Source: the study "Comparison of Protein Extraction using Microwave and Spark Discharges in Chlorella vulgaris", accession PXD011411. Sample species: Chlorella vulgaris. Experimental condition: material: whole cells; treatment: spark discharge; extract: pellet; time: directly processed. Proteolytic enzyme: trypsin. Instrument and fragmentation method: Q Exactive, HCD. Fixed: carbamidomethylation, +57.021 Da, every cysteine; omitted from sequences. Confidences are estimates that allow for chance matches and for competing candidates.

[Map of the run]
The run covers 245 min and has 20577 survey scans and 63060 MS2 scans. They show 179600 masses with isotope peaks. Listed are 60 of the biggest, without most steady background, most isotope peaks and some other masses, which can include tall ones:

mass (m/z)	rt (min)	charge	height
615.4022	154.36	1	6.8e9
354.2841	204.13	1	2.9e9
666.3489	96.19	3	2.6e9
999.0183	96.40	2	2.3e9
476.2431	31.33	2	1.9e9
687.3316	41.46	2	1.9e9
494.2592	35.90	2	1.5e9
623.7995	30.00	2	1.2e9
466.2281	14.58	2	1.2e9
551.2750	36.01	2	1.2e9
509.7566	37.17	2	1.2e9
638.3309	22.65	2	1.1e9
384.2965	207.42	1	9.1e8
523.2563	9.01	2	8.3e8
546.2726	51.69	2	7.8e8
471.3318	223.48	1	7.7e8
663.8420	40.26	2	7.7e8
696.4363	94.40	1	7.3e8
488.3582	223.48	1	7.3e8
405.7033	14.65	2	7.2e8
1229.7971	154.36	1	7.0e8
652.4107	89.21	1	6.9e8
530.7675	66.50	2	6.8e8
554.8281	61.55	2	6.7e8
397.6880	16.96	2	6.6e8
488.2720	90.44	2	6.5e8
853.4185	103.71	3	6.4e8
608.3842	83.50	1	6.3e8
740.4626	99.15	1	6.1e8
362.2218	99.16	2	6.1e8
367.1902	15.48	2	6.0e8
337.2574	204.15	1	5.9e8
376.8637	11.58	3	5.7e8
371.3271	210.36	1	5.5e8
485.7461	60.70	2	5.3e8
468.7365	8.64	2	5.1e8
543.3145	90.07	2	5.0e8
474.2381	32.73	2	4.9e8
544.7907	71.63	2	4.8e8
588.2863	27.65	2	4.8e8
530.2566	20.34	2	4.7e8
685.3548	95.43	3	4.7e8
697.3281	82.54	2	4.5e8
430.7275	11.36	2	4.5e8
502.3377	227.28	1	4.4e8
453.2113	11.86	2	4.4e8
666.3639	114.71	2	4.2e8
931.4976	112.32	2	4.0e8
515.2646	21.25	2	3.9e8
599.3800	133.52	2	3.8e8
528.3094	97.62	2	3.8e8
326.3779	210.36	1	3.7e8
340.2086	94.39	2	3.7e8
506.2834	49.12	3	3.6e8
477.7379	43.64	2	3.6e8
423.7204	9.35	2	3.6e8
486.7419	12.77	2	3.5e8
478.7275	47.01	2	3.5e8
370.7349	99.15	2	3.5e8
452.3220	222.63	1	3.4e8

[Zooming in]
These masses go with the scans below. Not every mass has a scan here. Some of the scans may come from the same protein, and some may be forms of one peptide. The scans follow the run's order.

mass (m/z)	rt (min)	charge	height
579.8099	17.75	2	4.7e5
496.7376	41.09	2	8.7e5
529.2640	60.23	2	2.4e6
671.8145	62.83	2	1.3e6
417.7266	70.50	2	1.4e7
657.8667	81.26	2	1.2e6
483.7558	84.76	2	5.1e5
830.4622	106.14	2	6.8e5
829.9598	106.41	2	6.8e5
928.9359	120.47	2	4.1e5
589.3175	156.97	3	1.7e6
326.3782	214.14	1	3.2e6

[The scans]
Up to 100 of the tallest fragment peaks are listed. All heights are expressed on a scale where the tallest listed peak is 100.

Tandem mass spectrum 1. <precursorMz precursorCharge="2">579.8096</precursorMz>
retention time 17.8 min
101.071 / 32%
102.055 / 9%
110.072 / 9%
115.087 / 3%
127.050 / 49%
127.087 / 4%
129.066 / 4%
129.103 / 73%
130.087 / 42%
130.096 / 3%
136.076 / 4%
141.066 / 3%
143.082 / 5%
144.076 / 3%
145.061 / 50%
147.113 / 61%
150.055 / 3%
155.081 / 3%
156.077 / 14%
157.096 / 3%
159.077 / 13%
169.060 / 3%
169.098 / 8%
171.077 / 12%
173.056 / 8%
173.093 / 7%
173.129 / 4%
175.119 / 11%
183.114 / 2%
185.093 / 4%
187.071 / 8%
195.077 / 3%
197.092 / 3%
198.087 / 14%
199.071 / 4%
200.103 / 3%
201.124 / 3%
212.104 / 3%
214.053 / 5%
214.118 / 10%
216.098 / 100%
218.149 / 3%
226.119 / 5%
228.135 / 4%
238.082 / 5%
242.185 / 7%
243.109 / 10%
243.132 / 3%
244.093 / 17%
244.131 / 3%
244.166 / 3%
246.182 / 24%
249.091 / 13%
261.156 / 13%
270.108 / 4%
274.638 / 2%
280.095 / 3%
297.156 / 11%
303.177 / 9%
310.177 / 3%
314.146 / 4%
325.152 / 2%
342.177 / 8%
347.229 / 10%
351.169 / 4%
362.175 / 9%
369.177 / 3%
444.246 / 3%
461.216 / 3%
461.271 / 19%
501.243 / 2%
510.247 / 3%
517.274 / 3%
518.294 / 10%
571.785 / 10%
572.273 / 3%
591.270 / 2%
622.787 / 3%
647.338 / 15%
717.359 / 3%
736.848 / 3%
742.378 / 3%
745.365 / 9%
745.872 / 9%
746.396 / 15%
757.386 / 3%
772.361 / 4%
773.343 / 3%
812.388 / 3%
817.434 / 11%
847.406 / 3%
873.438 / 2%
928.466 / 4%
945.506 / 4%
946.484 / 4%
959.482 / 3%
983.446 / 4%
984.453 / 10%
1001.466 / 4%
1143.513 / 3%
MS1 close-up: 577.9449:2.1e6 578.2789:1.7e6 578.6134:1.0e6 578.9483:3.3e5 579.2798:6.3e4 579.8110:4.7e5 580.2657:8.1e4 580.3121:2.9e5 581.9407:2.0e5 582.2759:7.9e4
Proposed sequence: VNQAVEGTVNK
Certainty: secure
Source protein: V-type proton ATPase subunit C (D9Q98_000382, A0A9D4TY50)
Labelled peaks:
- immonium Q, 101.07
- immonium E, 102.06
- y1-H2O, 129.10
- y1-NH3, 130.09
- y1, 147.11
- b2-NH3, 197.09
- b2, 214.12
- y2-NH3, 244.13
- y2, 261.16
- int(NQA), 314.15
- b3-NH3, 325.15
- b3, 342.18
- y4-NH3, 444.25
- y4, 461.27
- y5, 518.29
- y6, 647.34
- y7, 746.40
- y8, 817.43
- y9-NH3, 928.47
- y9, 945.51

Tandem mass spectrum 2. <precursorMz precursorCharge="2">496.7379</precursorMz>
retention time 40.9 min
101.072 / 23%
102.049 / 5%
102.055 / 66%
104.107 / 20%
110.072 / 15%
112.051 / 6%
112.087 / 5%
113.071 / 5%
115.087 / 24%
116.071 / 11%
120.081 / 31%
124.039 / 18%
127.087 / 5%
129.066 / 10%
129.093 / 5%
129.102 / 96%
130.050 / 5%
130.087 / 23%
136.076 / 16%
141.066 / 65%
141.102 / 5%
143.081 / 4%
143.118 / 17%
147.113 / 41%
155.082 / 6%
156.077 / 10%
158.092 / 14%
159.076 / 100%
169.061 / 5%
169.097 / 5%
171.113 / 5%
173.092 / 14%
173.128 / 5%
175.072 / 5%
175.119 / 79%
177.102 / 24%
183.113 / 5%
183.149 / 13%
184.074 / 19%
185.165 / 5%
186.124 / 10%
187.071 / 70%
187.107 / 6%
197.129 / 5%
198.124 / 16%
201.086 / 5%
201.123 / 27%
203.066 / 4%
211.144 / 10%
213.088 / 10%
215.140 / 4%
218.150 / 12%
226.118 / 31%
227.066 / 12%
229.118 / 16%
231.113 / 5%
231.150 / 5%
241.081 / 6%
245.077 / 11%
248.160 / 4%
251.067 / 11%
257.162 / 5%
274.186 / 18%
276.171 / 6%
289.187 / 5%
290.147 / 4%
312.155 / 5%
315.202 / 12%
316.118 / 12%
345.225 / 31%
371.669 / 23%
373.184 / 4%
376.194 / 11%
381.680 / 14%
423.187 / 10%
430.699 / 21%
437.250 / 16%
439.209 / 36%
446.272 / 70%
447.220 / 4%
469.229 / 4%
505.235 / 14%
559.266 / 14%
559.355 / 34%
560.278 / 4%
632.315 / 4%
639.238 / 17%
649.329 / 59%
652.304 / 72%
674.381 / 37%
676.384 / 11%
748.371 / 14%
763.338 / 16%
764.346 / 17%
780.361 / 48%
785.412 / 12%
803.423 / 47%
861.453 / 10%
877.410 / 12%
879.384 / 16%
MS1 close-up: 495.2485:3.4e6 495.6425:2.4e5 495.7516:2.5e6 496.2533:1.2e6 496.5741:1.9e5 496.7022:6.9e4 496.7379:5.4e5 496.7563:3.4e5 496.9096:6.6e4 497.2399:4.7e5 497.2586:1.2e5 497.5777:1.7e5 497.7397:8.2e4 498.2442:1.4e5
Proposed sequence: IDDPDYVR
Certainty: secure
Source protein: 2-isopropylmalate synthase (D9Q98_010177, A0A9D4TMU2)
Labelled peaks:
- immonium R-NH3, 112.09
- immonium Y, 136.08
- y1-NH3, 158.09
- y1, 175.12
- a2, 201.12
- b2, 229.12
- y2-NH3, 257.16
- y2, 274.19
- b4-H2O, 423.19
- y3, 437.25
- y5, 649.33
- y7, 879.38

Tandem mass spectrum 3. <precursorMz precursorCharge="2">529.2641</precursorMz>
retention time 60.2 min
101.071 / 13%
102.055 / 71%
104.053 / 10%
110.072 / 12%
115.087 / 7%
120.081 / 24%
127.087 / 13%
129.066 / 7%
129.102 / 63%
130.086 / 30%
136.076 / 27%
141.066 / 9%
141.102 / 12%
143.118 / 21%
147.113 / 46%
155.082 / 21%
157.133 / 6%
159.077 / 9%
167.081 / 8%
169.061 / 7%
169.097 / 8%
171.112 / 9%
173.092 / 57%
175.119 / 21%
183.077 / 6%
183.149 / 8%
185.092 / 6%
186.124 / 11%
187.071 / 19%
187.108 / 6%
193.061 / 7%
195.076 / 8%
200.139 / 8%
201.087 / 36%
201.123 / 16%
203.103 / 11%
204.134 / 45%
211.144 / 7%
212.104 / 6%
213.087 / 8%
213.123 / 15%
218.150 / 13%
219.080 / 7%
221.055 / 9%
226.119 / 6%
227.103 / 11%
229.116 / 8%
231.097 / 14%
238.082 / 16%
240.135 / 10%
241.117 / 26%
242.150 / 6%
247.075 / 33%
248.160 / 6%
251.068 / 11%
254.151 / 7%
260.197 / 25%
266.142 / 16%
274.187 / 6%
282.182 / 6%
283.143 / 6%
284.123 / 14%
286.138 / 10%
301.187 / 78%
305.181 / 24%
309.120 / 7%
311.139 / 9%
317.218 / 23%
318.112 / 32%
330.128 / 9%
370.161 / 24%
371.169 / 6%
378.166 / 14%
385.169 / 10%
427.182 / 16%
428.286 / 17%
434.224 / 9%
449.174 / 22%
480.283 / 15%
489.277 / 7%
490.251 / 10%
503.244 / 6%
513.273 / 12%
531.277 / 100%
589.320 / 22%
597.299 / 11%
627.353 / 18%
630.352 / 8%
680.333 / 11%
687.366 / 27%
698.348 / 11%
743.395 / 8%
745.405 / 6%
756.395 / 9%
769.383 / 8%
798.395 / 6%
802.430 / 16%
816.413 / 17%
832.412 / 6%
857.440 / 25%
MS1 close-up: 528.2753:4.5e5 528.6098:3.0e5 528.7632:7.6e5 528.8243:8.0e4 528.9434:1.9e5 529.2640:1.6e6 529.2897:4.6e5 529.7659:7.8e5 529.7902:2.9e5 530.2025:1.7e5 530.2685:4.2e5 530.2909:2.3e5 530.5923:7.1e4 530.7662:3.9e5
Proposed sequence: AETEFYLGK
Certainty: secure
Source protein: 60S ribosomal protein L35a (D9Q98_002833, A0A9D4TUM3)
Labelled peaks:
- immonium E, 102.06
- immonium F, 120.08
- y1-H2O, 129.10
- y1-NH3, 130.09
- immonium Y, 136.08
- y1, 147.11
- a2, 173.09
- b2-H2O, 183.08
- y2-H2O, 186.12
- y2-NH3, 187.11
- b2, 201.09
- y2, 204.13
- b3-H2O, 284.12
- y3, 317.22
- int(TEF), 378.17
- y4, 480.28
- y5, 627.35
- y6, 756.40
- y7, 857.44

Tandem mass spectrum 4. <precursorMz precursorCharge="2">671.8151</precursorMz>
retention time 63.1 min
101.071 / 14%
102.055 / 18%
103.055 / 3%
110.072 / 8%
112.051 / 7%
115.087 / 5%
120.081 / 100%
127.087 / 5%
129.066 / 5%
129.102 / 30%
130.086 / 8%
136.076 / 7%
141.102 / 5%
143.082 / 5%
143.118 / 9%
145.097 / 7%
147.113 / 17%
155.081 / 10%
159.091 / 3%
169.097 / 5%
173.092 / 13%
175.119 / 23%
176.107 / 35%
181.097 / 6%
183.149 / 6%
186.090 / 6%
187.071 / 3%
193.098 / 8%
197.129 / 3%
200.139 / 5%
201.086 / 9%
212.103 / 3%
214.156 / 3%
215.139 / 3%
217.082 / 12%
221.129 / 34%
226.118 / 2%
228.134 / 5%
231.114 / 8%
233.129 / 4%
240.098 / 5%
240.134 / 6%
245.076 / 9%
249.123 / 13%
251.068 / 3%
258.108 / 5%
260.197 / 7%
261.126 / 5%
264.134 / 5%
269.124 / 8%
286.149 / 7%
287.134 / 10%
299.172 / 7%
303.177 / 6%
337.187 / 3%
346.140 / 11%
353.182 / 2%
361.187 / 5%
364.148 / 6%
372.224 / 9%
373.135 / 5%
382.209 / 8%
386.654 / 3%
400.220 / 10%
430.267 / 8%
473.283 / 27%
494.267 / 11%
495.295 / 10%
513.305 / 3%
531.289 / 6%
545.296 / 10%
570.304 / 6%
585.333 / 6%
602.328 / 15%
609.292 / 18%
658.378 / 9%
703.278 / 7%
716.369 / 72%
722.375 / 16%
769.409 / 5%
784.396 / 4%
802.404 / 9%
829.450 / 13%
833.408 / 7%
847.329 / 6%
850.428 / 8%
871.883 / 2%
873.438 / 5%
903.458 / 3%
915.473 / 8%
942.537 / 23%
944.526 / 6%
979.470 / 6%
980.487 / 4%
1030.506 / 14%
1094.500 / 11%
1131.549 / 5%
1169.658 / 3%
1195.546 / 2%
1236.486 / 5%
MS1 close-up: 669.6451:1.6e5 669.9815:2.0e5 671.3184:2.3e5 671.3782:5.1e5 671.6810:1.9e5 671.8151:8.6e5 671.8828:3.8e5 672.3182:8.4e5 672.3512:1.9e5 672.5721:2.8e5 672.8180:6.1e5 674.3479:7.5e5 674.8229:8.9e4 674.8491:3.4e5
Proposed sequence: FTDEQLDSM[Oxidation]LK
Certainty: secure
Source protein: RNA polymerase Rpb4/RPC9 core domain-containing protein (D9Q98_008858, A0A9D4TIW9)
Labelled peaks:
- immonium Q, 101.07
- immonium E, 102.06
- immonium F, 120.08
- y1-H2O, 129.10
- y1-NH3, 130.09
- y1, 147.11
- a2, 221.13
- b2-H2O, 231.11
- b2, 249.12
- y2, 260.20
- b3-H2O, 346.14
- y6-NH3++, 353.18
- b3, 364.15
- int(DEQ), 373.14
- y4-CH4SO, 430.27
- y4, 494.27
- y5-CH4SO, 545.30
- y5, 609.29
- y6-CH4SO, 658.38
- y6, 722.38
- y7-NH3, 833.41
- y7, 850.43
- y8-CH4SO, 915.47
- y8, 979.47
- y9-CH4SO, 1030.51
- y9, 1094.50
- y10-CH4SO, 1131.55
- y10, 1195.55

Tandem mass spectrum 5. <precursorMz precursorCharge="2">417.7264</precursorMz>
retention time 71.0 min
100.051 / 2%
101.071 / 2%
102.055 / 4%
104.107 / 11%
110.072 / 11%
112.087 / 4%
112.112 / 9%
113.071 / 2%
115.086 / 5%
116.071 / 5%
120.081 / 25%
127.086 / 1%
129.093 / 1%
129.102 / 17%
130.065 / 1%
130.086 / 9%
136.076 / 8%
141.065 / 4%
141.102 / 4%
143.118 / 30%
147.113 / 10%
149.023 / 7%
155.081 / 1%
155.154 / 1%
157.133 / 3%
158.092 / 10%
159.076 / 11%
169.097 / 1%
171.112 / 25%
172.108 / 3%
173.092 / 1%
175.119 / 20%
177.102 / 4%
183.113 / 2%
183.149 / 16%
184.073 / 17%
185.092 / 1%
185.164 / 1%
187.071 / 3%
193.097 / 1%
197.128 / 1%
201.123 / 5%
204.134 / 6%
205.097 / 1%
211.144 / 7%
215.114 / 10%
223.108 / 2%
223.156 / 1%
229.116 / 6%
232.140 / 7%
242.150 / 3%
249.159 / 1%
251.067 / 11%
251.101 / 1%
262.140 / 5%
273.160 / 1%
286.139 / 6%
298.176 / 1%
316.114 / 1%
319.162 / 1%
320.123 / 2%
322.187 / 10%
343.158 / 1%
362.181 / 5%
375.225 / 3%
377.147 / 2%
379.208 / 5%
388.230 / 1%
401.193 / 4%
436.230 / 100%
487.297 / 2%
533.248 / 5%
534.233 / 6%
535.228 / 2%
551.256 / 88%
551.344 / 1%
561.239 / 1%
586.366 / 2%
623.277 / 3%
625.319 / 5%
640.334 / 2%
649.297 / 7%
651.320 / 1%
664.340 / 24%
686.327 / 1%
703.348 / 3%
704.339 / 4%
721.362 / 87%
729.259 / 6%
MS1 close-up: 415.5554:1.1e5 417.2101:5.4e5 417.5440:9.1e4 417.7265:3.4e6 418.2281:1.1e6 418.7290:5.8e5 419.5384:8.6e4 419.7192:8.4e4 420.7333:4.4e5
Proposed sequence: IAVDNFR
Certainty: probable
Source protein: tetraacyldisaccharide 4'-kinase (D9Q98_003028, A0A9D4Z007)
Labelled peaks:
- immonium R-NH3, 112.09
- immonium F, 120.08
- int(AV-CO), 143.12
- a2, 157.13
- y1-NH3, 158.09
- int(AV), 171.11
- y1, 175.12
- int(AVD), 286.14
- y2, 322.19
- int(DNF), 377.15
- y3, 436.23
- y4-H2O, 533.25
- y4-NH3, 534.23
- y4, 551.26
- y6-H2O, 703.35
- y6-NH3, 704.34
- y6, 721.36

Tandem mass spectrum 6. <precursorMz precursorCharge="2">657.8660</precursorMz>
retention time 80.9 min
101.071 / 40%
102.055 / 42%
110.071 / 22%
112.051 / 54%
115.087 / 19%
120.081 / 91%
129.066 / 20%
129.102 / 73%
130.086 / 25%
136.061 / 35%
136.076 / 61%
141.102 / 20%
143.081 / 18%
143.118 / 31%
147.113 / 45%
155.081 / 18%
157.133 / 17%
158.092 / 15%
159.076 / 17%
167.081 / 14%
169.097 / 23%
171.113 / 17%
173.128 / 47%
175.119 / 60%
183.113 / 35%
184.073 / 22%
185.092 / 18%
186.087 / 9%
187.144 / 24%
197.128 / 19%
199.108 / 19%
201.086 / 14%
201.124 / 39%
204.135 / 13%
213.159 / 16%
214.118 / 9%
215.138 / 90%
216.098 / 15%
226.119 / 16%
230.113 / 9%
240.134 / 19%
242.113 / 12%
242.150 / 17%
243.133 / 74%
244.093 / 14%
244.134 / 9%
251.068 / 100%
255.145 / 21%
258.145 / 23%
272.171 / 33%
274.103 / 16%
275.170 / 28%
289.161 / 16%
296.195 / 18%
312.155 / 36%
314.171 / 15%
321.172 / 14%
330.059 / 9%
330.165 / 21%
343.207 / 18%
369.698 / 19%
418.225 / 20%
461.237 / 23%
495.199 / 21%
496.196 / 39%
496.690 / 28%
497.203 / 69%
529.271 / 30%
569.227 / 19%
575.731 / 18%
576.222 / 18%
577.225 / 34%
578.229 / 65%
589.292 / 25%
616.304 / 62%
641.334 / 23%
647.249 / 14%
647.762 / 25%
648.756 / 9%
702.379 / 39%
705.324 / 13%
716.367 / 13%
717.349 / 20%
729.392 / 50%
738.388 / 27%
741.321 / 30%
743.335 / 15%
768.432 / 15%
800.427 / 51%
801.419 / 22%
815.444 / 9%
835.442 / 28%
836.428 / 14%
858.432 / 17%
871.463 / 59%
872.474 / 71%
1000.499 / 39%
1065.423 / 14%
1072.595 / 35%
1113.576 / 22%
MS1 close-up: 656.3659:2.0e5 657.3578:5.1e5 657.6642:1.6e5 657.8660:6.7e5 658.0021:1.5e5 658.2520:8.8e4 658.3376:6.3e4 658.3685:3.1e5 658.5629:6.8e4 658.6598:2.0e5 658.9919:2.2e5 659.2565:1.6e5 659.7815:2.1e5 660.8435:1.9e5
Proposed sequence: IESLGLLQADQK
Certainty: secure
Source protein: t-SNARE coiled-coil homology domain-containing protein (D9Q98_003417, A0A9D4YYS1)
Labelled peaks:
- immonium Q, 101.07
- immonium E, 102.06
- y1-H2O, 129.10
- y1-NH3, 130.09
- y1, 147.11
- a2, 215.14
- b2, 243.13
- y2-NH3, 258.15
- y2, 275.17
- b3-H2O, 312.16
- b3, 330.17
- y4, 461.24
- y5, 589.29
- y6, 702.38
- y8, 872.47
- y10, 1072.60
Likely co-fragmented peptide: VTLEAALSGEAPR/2 at m/z 657.36, with y1 175.12, b2 201.12, y2 272.17, y3 343.21, y5 529.27, y6 616.30, y7 729.39, y8 800.43, y9 871.46, y10 1000.50

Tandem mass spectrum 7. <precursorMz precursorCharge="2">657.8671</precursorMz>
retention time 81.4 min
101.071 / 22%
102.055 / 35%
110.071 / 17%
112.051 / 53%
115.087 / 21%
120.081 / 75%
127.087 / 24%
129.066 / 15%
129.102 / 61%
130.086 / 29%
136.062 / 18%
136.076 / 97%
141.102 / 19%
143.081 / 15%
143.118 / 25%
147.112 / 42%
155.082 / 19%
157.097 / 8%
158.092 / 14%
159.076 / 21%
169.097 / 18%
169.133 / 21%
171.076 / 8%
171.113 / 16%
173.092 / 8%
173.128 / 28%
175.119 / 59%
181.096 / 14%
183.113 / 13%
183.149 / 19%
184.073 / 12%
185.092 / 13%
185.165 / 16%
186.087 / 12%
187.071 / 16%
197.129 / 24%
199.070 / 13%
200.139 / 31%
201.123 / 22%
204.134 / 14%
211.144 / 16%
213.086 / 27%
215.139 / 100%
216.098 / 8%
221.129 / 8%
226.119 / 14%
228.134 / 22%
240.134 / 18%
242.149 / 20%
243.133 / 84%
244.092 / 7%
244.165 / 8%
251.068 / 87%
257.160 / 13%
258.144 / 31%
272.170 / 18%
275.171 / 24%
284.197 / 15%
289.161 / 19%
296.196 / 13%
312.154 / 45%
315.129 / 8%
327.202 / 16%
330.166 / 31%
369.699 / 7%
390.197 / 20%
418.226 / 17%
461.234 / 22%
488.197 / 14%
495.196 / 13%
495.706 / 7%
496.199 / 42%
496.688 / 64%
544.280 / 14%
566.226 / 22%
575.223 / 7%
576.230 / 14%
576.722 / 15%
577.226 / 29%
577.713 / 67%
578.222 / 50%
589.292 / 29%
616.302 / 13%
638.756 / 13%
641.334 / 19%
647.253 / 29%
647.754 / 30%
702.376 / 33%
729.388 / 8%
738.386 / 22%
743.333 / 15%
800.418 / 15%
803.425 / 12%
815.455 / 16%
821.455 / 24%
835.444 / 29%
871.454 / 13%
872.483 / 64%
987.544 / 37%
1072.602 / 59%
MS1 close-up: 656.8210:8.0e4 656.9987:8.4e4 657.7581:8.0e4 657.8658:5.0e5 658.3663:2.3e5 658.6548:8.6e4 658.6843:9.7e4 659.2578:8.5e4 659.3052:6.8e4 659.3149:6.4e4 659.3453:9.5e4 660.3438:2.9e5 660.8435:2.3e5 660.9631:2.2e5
The same precursor as scan 6. The peaks in common include that scan's b3, y1, y2, y4, y5, y6, y8 and y10.
Proposed sequence: IESLGLLQADQK
Certainty: secure
Source protein: t-SNARE coiled-coil homology domain-containing protein (D9Q98_003417, A0A9D4YYS1)
Labelled peaks:
- immonium Q, 101.07
- immonium E, 102.06
- y1-H2O, 129.10
- y1-NH3, 130.09
- y1, 147.11
- a2, 215.14
- b2, 243.13
- y2-H2O, 257.16
- y2-NH3, 258.14
- y2, 275.17
- int(LGL), 284.20
- b3-H2O, 312.15
- int(QAD), 315.13
- b3, 330.17
- y3, 390.20
- y4, 461.23
- y5, 589.29
- y6, 702.38
- y7, 815.46
- y8, 872.48
- y10, 1072.60

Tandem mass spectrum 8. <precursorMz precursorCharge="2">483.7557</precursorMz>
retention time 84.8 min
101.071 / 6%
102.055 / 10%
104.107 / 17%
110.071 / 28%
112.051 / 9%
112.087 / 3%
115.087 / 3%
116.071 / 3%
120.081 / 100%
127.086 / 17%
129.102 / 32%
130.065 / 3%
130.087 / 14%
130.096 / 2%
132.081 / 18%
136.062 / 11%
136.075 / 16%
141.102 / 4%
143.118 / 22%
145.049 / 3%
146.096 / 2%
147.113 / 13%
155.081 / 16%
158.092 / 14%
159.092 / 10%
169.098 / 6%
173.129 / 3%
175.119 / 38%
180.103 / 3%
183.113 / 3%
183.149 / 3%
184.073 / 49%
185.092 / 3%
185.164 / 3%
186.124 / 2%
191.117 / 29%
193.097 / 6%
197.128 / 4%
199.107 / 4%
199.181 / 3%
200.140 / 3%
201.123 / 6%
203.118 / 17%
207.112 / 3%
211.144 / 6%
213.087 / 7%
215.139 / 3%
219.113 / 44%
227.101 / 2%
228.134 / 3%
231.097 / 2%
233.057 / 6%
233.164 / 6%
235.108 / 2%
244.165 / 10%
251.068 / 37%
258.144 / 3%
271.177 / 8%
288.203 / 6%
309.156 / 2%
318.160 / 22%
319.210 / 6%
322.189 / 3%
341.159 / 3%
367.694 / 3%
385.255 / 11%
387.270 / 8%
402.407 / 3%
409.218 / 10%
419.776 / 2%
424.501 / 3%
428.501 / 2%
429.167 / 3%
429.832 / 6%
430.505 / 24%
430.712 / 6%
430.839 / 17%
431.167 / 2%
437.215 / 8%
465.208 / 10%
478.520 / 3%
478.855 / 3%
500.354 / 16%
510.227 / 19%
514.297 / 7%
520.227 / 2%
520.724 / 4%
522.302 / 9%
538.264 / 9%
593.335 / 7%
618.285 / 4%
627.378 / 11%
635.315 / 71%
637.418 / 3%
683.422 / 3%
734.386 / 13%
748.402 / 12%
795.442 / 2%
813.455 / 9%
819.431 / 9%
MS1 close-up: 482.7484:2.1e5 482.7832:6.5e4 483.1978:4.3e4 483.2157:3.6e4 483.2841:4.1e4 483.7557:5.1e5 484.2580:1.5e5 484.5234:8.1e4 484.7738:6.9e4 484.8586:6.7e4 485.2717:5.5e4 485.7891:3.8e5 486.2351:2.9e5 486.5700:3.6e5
Proposed sequence: FALPESFR
Certainty: secure
Source protein: V-type proton ATPase subunit C (D9Q98_000382, A0A9D4TY50)
Labelled peaks:
- immonium E, 102.06
- immonium R-NH3, 112.09
- immonium F, 120.08
- y1-NH3, 158.09
- y1, 175.12
- a2, 191.12
- b2, 219.11
- y5-H2O++, 309.16
- y5++, 318.16
- y2, 322.19
- y3, 409.22
- y4, 538.26
- y5-NH3, 618.29
- y5, 635.32
- y6, 748.40
- y7, 819.43

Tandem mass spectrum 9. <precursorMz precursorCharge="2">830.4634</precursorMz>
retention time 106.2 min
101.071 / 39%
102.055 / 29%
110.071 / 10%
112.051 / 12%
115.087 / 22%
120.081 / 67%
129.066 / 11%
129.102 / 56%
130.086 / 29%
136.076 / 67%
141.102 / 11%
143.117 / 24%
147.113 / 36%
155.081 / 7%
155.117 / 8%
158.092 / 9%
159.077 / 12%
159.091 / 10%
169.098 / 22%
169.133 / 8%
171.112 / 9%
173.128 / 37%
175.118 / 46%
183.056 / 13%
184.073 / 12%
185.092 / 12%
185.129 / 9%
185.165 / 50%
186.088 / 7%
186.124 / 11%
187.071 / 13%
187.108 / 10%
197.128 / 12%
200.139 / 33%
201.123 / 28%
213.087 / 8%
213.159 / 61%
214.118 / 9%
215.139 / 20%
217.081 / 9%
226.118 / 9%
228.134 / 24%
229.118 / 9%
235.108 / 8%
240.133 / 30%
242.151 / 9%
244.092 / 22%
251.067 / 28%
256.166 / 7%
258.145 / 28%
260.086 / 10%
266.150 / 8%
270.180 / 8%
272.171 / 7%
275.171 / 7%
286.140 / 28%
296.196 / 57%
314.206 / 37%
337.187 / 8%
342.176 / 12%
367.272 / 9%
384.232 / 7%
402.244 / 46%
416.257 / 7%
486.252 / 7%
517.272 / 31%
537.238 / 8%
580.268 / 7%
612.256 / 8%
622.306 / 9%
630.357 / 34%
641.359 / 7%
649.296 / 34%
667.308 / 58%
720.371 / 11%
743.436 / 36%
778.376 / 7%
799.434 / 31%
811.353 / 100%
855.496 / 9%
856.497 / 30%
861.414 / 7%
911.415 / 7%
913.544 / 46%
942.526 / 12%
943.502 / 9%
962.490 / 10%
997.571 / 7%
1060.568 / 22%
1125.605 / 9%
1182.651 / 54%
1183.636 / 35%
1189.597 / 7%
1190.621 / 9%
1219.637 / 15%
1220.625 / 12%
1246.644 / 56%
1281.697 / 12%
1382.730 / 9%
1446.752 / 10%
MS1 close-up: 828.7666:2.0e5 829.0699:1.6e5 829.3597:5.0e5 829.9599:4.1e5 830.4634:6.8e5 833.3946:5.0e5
Proposed sequence: VLTVGEM[Oxidation]GLLLDQVR with an M+1 precursor
Certainty: secure
Source protein: RNA polymerase Rpb4/RPC9 core domain-containing protein (D9Q98_008858, A0A9D4TIW9)
Labelled peaks:
- immonium Q, 101.07
- immonium E, 102.06
- y1-NH3, 158.09
- y1, 175.12
- a2, 185.17
- b2, 213.16
- int(TVG-H2O), 240.13
- int(TVG), 258.15
- int(VGE), 286.14
- b3-H2O, 296.20
- b3, 314.21
- y3-H2O, 384.23
- y3, 402.24
- y4, 517.27
- y5, 630.36
- y6, 743.44
- y8, 913.54
- y9, 1060.57
- y11-CH4SO, 1182.65
- y11, 1246.64
- y13, 1446.75

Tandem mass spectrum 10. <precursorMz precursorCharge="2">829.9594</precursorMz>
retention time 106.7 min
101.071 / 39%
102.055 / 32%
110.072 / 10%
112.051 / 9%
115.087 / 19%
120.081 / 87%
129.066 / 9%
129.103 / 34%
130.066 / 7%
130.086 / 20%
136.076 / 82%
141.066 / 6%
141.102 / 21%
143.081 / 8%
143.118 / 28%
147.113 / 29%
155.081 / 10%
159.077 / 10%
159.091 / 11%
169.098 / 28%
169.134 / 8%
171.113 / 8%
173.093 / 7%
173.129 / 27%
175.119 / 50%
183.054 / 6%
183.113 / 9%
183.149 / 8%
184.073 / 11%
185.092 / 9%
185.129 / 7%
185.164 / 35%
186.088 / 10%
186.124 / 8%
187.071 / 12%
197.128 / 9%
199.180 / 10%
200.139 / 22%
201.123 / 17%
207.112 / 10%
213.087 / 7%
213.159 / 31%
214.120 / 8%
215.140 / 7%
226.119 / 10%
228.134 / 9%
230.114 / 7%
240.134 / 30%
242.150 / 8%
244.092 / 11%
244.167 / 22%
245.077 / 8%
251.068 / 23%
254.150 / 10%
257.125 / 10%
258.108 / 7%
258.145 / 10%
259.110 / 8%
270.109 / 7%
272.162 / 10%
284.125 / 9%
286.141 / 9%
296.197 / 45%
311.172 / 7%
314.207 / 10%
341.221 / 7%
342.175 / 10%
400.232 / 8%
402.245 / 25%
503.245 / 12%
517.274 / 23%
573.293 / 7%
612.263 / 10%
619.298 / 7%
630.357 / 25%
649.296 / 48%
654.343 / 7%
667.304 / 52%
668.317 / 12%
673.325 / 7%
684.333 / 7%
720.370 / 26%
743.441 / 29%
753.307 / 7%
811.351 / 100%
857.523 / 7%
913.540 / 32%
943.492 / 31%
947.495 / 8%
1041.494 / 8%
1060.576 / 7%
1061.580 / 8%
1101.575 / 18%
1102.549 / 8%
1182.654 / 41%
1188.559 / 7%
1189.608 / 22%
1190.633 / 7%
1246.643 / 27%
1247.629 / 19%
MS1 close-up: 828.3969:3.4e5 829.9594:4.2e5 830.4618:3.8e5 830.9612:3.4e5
Proposed sequence: VLTVGEM[Oxidation]GLLLDQVR
Certainty: secure
Source protein: RNA polymerase Rpb4/RPC9 core domain-containing protein (D9Q98_008858, A0A9D4TIW9)
Labelled peaks:
- immonium Q, 101.07
- immonium E, 102.06
- y1, 175.12
- a2, 185.16
- b2, 213.16
- int(TVG-H2O), 240.13
- int(TVG), 258.15
- int(VGE), 286.14
- b3-H2O, 296.20
- b3, 314.21
- y3, 402.25
- y4, 517.27
- y5, 630.36
- y6, 743.44
- y8, 913.54
- y9, 1060.58
- y9 13C, 1061.58
- y11-CH4SO, 1182.65
- y11, 1246.64

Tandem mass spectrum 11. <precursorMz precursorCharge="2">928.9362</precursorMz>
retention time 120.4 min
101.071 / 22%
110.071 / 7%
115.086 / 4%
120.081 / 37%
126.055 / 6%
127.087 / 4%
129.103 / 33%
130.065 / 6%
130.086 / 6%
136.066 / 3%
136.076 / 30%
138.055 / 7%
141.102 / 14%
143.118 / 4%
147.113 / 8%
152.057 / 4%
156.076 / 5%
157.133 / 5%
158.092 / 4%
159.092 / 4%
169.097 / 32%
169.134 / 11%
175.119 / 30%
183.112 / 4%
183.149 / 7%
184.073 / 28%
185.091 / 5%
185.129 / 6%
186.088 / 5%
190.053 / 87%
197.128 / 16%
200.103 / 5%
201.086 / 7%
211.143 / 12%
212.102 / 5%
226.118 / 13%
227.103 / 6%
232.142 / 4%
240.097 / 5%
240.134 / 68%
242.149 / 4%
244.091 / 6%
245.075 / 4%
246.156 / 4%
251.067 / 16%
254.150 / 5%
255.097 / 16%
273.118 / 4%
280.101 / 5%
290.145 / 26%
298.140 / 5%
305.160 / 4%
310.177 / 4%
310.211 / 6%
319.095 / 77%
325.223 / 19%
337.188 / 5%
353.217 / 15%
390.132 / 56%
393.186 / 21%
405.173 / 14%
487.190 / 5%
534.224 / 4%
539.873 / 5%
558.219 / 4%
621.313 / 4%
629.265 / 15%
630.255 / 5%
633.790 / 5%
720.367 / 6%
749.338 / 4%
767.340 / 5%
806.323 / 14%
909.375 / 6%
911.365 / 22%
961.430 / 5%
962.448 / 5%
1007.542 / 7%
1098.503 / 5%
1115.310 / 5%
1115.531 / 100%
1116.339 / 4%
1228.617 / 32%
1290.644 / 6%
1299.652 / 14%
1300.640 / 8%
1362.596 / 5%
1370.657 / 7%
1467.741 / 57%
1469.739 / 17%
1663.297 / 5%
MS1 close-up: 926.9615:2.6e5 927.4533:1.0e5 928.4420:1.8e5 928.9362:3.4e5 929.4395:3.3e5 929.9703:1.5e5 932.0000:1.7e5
Proposed sequence: [Acetyl]-M[Oxidation]EAPAALPLVNATDDDR
Certainty: secure
Source protein: RNA polymerase Rpb4/RPC9 core domain-containing protein (D9Q98_008858, A0A9D4TIW9)
Labelled peaks:
- int(AP-CO), 141.10
- int(AL-CO), 157.13
- y1-NH3, 158.09
- int(AP), 169.10
- y1, 175.12
- int(LP-CO), 183.15
- int(AL), 185.13
- int(NA), 186.09
- b1, 190.05
- int(EA), 201.09
- int(LP), 211.14
- int(APA), 240.13
- b2-CH4SO, 255.10
- y2-NH3, 273.12
- y2, 290.15
- int(EAP), 298.14
- int(PLV), 310.21
- b2, 319.10
- int(PAAL), 353.22
- b3, 390.13
- y3, 405.17
- b4, 487.19
- b5, 558.22
- b6, 629.27
- y7, 806.32
- y10-NH3, 1098.50
- y10, 1115.53
- y11, 1228.62
- y12, 1299.65
- y14, 1467.74

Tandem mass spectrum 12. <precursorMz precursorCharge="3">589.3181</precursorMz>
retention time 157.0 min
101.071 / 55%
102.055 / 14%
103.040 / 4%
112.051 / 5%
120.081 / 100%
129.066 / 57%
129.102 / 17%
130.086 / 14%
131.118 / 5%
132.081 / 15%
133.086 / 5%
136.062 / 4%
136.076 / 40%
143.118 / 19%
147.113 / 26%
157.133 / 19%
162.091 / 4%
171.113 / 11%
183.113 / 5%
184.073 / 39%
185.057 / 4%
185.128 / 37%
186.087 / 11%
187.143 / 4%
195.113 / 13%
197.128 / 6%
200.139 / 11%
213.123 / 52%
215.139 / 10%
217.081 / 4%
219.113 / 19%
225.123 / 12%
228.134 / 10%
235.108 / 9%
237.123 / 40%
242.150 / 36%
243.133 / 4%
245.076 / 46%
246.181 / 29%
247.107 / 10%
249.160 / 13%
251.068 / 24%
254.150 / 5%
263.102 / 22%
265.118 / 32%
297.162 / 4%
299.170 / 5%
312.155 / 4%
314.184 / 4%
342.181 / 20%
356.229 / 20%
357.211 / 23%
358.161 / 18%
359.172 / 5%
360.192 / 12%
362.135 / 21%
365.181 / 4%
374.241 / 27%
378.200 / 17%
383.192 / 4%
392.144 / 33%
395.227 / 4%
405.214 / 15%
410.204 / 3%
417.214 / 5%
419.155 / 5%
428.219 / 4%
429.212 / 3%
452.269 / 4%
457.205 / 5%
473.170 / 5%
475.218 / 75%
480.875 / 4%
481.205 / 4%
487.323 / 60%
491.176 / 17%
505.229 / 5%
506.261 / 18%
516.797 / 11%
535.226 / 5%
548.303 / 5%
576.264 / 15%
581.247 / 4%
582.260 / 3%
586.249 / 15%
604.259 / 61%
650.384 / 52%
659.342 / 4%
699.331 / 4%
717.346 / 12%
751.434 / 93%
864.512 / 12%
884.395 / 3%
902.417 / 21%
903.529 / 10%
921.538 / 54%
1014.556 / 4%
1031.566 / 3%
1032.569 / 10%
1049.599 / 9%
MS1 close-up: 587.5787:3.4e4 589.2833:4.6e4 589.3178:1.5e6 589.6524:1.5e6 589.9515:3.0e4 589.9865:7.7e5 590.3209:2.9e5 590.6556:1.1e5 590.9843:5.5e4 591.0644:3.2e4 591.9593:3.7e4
Proposed sequence: no reliable match

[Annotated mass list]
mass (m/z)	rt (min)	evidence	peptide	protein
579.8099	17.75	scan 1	VNQAVEGTVNK	V-type proton ATPase subunit C (A0A9D4TY50)
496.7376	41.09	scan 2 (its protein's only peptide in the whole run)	IDDPDYVR	2-isopropylmalate synthase (A0A9D4TMU2) (rests on one peptide)
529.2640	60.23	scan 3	AETEFYLGK	60S ribosomal protein L35a (A0A9D4TUM3)
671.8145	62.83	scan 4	FTDEQLDSM[Oxidation]LK	RNA polymerase Rpb4/RPC9 core domain-containing protein (A0A9D4TIW9)
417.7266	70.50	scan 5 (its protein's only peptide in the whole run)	IAVDNFR	tetraacyldisaccharide 4'-kinase (A0A9D4Z007) (rests on one peptide)
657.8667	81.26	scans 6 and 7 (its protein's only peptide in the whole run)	IESLGLLQADQK	t-SNARE coiled-coil homology domain-containing protein (A0A9D4YYS1) (rests on one peptide)
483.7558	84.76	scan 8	FALPESFR	V-type proton ATPase subunit C (A0A9D4TY50)
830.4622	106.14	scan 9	VLTVGEM[Oxidation]GLLLDQVR with an M+1 precursor	RNA polymerase Rpb4/RPC9 core domain-containing protein (A0A9D4TIW9)
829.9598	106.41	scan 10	VLTVGEM[Oxidation]GLLLDQVR	RNA polymerase Rpb4/RPC9 core domain-containing protein (A0A9D4TIW9)
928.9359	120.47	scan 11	[Acetyl]-M[Oxidation]EAPAALPLVNATDDDR	RNA polymerase Rpb4/RPC9 core domain-containing protein (A0A9D4TIW9)
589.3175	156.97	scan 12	no label	-
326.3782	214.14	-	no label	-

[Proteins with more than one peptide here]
- Scans 1 and 8: 2 peptides of V-type proton ATPase subunit C (D9Q98_000382, A0A9D4TY50). These scans cover residues 36-43 and 60-70 of its 366 residues.
- Scans 4, 9, 10 and 11: 3 peptides of RNA polymerase Rpb4/RPC9 core domain-containing protein (D9Q98_008858, A0A9D4TIW9). These scans cover residues 1-17, 27-41 and 118-128 of its 137 residues.